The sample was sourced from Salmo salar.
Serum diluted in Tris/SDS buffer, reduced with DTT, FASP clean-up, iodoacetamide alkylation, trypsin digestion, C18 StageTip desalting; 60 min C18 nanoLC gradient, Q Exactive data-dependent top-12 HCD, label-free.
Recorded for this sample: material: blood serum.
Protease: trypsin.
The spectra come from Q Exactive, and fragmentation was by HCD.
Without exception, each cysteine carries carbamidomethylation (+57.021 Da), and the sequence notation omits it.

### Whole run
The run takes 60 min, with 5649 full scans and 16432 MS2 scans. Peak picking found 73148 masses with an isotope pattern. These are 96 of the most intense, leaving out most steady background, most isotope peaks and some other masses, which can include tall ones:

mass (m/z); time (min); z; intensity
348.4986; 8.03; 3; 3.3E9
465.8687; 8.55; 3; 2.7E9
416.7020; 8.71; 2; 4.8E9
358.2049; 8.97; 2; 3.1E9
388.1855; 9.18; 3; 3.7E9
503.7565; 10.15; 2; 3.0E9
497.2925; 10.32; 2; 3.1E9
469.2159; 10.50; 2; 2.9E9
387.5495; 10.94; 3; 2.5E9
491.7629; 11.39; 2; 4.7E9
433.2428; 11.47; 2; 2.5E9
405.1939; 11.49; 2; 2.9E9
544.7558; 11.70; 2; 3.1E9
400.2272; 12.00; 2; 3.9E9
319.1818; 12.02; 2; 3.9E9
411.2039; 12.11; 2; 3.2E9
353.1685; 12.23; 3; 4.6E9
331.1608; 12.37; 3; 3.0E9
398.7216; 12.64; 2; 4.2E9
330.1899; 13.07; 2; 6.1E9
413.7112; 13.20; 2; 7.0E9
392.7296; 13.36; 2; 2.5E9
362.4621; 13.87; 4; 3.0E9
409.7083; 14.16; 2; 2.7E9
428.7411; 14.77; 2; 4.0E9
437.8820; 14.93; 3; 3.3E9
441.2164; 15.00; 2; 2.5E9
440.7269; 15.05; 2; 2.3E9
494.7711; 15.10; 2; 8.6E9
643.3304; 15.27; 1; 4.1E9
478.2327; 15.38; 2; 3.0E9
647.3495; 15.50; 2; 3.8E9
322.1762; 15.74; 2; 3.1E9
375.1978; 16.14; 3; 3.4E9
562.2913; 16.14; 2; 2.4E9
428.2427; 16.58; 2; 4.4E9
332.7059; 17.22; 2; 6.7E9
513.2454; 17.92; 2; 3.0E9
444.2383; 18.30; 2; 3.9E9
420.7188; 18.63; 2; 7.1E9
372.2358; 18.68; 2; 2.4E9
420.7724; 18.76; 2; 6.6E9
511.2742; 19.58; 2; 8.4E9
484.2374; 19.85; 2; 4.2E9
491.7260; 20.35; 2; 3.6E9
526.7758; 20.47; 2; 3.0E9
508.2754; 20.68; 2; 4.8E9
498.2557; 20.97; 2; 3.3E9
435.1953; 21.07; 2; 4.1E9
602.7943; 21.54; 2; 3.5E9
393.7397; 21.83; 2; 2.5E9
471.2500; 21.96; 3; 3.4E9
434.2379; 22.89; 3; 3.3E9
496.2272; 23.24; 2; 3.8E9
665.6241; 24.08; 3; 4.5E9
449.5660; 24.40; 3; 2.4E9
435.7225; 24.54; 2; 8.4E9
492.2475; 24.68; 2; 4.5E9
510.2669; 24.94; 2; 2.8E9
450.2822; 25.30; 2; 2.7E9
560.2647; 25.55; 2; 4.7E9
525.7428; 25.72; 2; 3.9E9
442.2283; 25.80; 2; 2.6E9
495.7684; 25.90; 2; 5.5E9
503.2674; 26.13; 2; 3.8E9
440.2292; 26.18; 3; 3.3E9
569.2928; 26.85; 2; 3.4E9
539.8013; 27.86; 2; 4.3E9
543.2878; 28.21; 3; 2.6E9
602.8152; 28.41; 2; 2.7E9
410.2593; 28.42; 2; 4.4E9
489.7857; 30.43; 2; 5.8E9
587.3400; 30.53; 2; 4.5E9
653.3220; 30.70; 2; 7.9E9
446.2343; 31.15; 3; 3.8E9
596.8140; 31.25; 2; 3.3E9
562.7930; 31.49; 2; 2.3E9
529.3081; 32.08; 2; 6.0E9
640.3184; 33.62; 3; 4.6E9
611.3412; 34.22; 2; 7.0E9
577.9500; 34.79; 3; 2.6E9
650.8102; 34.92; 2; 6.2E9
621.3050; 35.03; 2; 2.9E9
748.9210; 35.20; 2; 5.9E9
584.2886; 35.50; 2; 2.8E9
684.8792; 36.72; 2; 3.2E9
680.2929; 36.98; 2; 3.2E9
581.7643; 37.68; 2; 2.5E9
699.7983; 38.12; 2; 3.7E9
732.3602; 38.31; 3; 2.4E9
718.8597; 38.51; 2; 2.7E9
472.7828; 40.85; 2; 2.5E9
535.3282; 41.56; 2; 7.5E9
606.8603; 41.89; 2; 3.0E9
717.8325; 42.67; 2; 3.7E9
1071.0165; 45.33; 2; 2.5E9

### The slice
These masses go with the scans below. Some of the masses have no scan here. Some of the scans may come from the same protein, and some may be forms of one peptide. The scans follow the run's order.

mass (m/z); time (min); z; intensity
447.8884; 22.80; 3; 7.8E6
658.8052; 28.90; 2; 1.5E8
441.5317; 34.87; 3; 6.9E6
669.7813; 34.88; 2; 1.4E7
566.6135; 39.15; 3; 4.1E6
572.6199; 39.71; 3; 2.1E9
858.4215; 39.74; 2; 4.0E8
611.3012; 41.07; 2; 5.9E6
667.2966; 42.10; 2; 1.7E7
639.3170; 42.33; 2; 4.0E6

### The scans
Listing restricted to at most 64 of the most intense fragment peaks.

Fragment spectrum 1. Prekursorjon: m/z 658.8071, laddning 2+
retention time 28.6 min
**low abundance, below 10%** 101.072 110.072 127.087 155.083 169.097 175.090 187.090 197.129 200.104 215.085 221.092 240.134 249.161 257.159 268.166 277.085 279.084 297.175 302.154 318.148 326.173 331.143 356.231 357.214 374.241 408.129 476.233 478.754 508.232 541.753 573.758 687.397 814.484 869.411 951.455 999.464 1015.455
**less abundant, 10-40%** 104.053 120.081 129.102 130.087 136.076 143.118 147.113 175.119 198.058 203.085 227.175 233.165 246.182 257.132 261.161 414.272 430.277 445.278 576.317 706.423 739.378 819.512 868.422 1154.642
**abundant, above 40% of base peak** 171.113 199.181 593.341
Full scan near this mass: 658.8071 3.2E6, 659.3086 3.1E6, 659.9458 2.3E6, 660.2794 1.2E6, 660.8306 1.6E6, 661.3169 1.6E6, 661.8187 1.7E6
Candidate: VAMM(ox)EYMAQVK (80%); else VAM(ox)MEYMAQVK (20%)
These differ only in where the modification sits.
Protein: Apolipoprotein A-I (APOA1, B5XBH3)
Assignments for the leading candidate:
147.113 → y1
246.182 → y2
374.241 → y3
445.278 → y4
576.317 → y5
739.378 → y6
868.422 → y7
1015.455 → y8
508.232 → y8^2+
573.758 → y9^2+
171.113 → b2
302.154 → b3
129.102 → y1-18
130.087 → y1-17
356.231 → y3-18
357.214 → y3-17
951.455 → y8-64
476.233 → y8-64^2+
541.753 → y9-64^2+
143.118 → a2
331.143 → int MAQ
408.129 → int MM(ox)E
101.072 → Imm-Q
104.053 → Imm-M
136.076 → Imm-Y

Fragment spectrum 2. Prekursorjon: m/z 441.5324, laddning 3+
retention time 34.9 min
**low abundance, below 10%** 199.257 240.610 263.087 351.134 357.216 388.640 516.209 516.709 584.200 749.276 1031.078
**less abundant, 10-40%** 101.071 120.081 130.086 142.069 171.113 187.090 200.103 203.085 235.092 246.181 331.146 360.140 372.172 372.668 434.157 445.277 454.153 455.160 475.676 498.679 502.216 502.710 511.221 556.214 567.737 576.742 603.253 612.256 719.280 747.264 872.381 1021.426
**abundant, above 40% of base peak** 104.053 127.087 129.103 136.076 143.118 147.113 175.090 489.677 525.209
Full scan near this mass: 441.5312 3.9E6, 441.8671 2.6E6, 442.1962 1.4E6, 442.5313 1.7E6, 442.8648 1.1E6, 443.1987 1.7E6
Candidate: VAMMEYMAQVK plus a sodium ion in place of a proton (+21.982 Da), site not determined (90%)
Protein: Apolipoprotein A-I (APOA1, B5XBH3)
Assignments:
147.113 → y1
246.181 → y2
445.277 → y4
1021.426 → y8
511.221 → y8^2+
576.742 → y9^2+
612.256 → y10^2+
171.113 → b2
129.103 → y1-18
130.086 → y1-17
357.216 → y3-17
872.381 → y7-18
502.216 → y8-18^2+
502.710 → y8-17^2+
567.737 → y9-18^2+
603.253 → y10-18^2+
143.118 → a2
175.090 → int AM-28
200.103 → int AQ
203.085 → int AM
235.092 → int MM-28
263.087 → int MM
101.071 → Imm-Q
104.053 → Imm-M
136.076 → Imm-Y

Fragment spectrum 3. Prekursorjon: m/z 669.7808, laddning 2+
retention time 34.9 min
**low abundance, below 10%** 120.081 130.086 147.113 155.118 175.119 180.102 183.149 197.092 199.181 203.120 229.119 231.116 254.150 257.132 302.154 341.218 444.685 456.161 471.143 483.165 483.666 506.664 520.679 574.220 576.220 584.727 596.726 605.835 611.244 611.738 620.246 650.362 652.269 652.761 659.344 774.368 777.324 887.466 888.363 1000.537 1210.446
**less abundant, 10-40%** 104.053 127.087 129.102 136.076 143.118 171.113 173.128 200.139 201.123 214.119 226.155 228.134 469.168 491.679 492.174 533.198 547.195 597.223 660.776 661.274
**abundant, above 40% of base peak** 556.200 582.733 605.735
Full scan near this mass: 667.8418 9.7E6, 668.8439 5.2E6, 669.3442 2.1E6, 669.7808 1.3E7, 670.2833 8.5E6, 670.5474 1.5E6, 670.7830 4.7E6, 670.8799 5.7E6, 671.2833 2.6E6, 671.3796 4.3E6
Candidate: VAMMEYMAQVK, carrying a calcium ion in place of two protons (+37.947 Da) at an undetermined site (40%)
Protein: Apolipoprotein A-I (APOA1, B5XBH3), if the peptide is right
Assignments:
147.113 → y1
584.727 → y9^2+
620.246 → y10^2+
171.113 → b2
302.154 → b3
129.102 → y1-18
130.086 → y1-17
888.363 → y7-18
444.685 → y7-18^2+
576.220 → y9-17^2+
611.244 → y10-18^2+
611.738 → y10-17^2+
143.118 → a2
660.776 → prec-18^2+
661.274 → prec-17^2+
104.053 → Imm-M
136.076 → Imm-Y

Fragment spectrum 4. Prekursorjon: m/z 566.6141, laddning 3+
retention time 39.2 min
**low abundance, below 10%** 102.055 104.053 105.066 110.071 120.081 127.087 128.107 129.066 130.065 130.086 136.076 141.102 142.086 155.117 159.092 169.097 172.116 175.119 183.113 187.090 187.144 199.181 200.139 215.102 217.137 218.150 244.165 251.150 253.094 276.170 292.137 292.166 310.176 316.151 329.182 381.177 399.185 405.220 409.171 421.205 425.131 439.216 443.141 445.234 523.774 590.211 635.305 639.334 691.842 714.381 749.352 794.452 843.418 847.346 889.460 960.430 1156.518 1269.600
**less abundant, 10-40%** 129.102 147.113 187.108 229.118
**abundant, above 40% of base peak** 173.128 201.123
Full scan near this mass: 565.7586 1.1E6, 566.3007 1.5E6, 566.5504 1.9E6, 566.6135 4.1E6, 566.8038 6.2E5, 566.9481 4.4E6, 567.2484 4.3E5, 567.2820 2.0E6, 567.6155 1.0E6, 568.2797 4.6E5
Candidate: SIDLLD(-h2o)DTEFKEYK (50%); else SIDLLDD(-h2o)TEFKEYK (30%); else SIDLLDDT(-h2o)EFKEYK (10%)
These differ only in where the modification sits.
Protein: Apolipoprotein A-I (APOA1, B5XBH3)
Assignments for the leading candidate:
147.113 → y1
310.176 → y2
439.216 → y3
714.381 → y5
843.418 → y6
1156.518 → y9
1269.600 → y10
635.305 → y10^2+
691.842 → y11^2+
749.352 → y12^2+
201.123 → b2
316.151 → b3
639.334 → b6
129.102 → y1-18
130.086 → y1-17
292.166 → y2-18
421.205 → y3-18
183.113 → b2-18
173.128 → a2
229.118 → int ID
276.170 → int FK
443.141 → int D(-h2o)DTE
102.055 → Imm-E
120.081 → Imm-F
136.076 → Imm-Y

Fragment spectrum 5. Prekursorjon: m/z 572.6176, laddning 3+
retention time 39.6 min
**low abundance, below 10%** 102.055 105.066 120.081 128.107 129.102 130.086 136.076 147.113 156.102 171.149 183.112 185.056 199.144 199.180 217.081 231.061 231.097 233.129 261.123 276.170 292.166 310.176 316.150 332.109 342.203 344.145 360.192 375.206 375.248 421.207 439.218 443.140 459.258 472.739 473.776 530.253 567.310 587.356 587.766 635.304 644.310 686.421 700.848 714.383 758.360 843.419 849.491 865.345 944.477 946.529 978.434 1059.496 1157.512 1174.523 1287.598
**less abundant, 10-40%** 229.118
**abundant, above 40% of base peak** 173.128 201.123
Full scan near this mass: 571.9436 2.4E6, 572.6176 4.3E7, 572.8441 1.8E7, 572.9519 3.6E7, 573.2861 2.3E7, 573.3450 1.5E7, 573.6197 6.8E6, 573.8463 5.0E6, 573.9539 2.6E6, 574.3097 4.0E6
Candidate: SIDLLDDTEFKEYK (99%)
Protein: Apolipoprotein A-I (APOA1, B5XBH3)
Assignments:
147.113 → y1
310.176 → y2
439.218 → y3
567.310 → y4
714.383 → y5
843.419 → y6
944.477 → y7
472.739 → y7^2+
1059.496 → y8
530.253 → y8^2+
1174.523 → y9
587.766 → y9^2+
1287.598 → y10
644.310 → y10^2+
700.848 → y11^2+
758.360 → y12^2+
201.123 → b2
316.150 → b3
129.102 → y1-18
130.086 → y1-17
292.166 → y2-18
421.207 → y3-18
1157.512 → y9-17
635.304 → y10-18^2+
183.112 → b2-18
173.128 → a2
217.081 → int DT
229.118 → int ID
231.061 → int DD
231.097 → int TE
276.170 → int FK
332.109 → int DDT
342.203 → int IDL
344.145 → int LDD
102.055 → Imm-E
120.081 → Imm-F
136.076 → Imm-Y

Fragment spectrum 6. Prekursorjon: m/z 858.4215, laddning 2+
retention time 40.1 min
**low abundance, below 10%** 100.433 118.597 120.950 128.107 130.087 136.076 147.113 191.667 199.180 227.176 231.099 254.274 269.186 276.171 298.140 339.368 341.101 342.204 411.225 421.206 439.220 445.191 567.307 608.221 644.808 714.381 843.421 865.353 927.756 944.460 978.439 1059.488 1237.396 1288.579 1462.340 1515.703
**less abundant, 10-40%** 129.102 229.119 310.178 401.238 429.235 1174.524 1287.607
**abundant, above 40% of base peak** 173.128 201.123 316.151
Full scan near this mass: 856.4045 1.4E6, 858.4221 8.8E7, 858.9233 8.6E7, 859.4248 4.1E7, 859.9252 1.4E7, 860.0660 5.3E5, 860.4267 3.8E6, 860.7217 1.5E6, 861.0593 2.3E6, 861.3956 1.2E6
Same neutral mass as scan 5, at another charge. Shared peaks include that scan's y3, y4, y5, y6, y7, y8, y9 and y10.
Candidate: SIDLLDDTEFKEYK (99%)
Protein: Apolipoprotein A-I (APOA1, B5XBH3)
Assignments:
147.113 → y1
310.178 → y2
439.220 → y3
567.307 → y4
714.381 → y5
843.421 → y6
944.460 → y7
1059.488 → y8
1174.524 → y9
1287.607 → y10
1515.703 → y12
201.123 → b2
316.151 → b3
429.235 → b4
129.102 → y1-18
130.087 → y1-17
421.206 → y3-18
298.140 → b3-18
411.225 → b4-18
173.128 → a2
401.238 → a4
199.180 → int LL-28
227.176 → int LL
229.119 → int ID
231.099 → int TE
276.171 → int FK
342.204 → int IDL
445.191 → int LDDT
136.076 → Imm-Y

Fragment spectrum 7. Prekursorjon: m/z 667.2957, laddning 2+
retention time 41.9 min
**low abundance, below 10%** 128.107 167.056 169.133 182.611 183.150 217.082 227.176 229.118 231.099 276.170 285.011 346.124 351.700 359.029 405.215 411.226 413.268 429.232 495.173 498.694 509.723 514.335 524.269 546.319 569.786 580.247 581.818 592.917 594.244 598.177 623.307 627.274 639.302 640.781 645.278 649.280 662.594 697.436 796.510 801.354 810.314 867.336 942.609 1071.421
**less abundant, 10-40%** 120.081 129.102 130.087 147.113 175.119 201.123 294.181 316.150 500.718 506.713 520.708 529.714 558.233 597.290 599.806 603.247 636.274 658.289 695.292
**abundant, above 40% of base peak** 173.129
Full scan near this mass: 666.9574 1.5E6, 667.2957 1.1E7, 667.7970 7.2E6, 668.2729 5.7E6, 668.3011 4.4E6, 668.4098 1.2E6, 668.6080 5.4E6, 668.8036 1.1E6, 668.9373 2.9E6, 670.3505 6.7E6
Relative to scan 6, the neutral mass is about 382.25 Da lighter. The peaks in common include scan 6's b2, b3, b4 and y1.
Candidate: SIDLLDDTEFK, carrying a calcium ion in place of two protons (+37.947 Da) at an undetermined site (90%)
Protein: Apolipoprotein A-I (APOA1, B5XBH3)
Assignments:
147.113 → y1
294.181 → y2
524.269 → y4
639.302 → y5
509.723 → y8^2+
201.123 → b2
316.150 → b3
429.232 → b4
695.292 → b6
810.314 → b7
129.102 → y1-18
130.087 → y1-17
276.170 → y2-18
405.215 → y3-18
500.718 → y8-18^2+
558.233 → y9-18^2+
411.226 → b4-18
173.129 → a2
658.289 → prec-18^2+
217.082 → int DT
227.176 → int LL
229.118 → int ID
231.099 → int TE
346.124 → int DTE
495.173 → int DLLD(ca)
120.081 → Imm-F

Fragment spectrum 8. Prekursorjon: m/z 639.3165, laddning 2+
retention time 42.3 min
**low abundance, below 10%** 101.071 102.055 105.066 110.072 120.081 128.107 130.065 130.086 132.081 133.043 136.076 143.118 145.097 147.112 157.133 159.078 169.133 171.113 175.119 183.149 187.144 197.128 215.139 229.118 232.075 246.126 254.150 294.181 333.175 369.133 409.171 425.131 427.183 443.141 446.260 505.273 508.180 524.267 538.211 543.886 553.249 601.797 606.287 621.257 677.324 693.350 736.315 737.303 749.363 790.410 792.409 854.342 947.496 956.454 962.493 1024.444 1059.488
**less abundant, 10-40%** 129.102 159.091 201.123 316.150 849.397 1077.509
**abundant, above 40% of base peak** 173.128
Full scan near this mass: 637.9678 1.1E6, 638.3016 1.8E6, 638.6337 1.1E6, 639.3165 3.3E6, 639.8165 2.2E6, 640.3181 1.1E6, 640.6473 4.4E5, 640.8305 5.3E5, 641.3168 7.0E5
Candidate: SIDLLD(-h2o)DTEFK (45%); else SIDLLDD(-h2o)TEFK (45%)
These differ only in where the modification sits.
Protein: Apolipoprotein A-I (APOA1, B5XBH3)
Assignments for the leading candidate:
147.112 → y1
294.181 → y2
524.267 → y4
736.315 → y6
849.397 → y7
1077.509 → y9
201.123 → b2
316.150 → b3
129.102 → y1-18
130.086 → y1-17
1059.488 → y9-18
173.128 → a2
229.118 → int ID
427.183 → int LD(-h2o)DT
443.141 → int D(-h2o)DTE
102.055 → Imm-E
120.081 → Imm-F

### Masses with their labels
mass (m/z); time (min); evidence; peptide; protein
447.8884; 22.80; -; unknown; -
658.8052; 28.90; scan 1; VAMM(ox)EYMAQVK (site uncertain); APOA1
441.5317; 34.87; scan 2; VAMMEYMAQVK with a sodium ion in place of a proton (+21.982 Da); the site is not settled; APOA1
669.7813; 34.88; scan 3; VAMMEYMAQVK with a calcium ion in place of two protons (+37.947 Da); the site is not settled (only a guess); APOA1, if the peptide is right
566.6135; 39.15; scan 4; SIDLLD(-h2o)DTEFKEYK (site uncertain); APOA1
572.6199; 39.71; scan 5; SIDLLDDTEFKEYK; APOA1
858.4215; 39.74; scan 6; SIDLLDDTEFKEYK; APOA1
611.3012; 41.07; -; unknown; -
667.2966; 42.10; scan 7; SIDLLDDTEFK with a calcium ion in place of two protons (+37.947 Da); the site is not settled; APOA1
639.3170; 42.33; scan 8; SIDLLD(-h2o)DTEFK (site uncertain); APOA1

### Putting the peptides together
- Scans 1, 2, 4, 5, 6, 7 and 8: 3 peptides of Apolipoprotein A-I (APOA1, B5XBH3). These scans cover residues 34-44 and 50-63 of its 262 residues. Scan 3 may belong here too.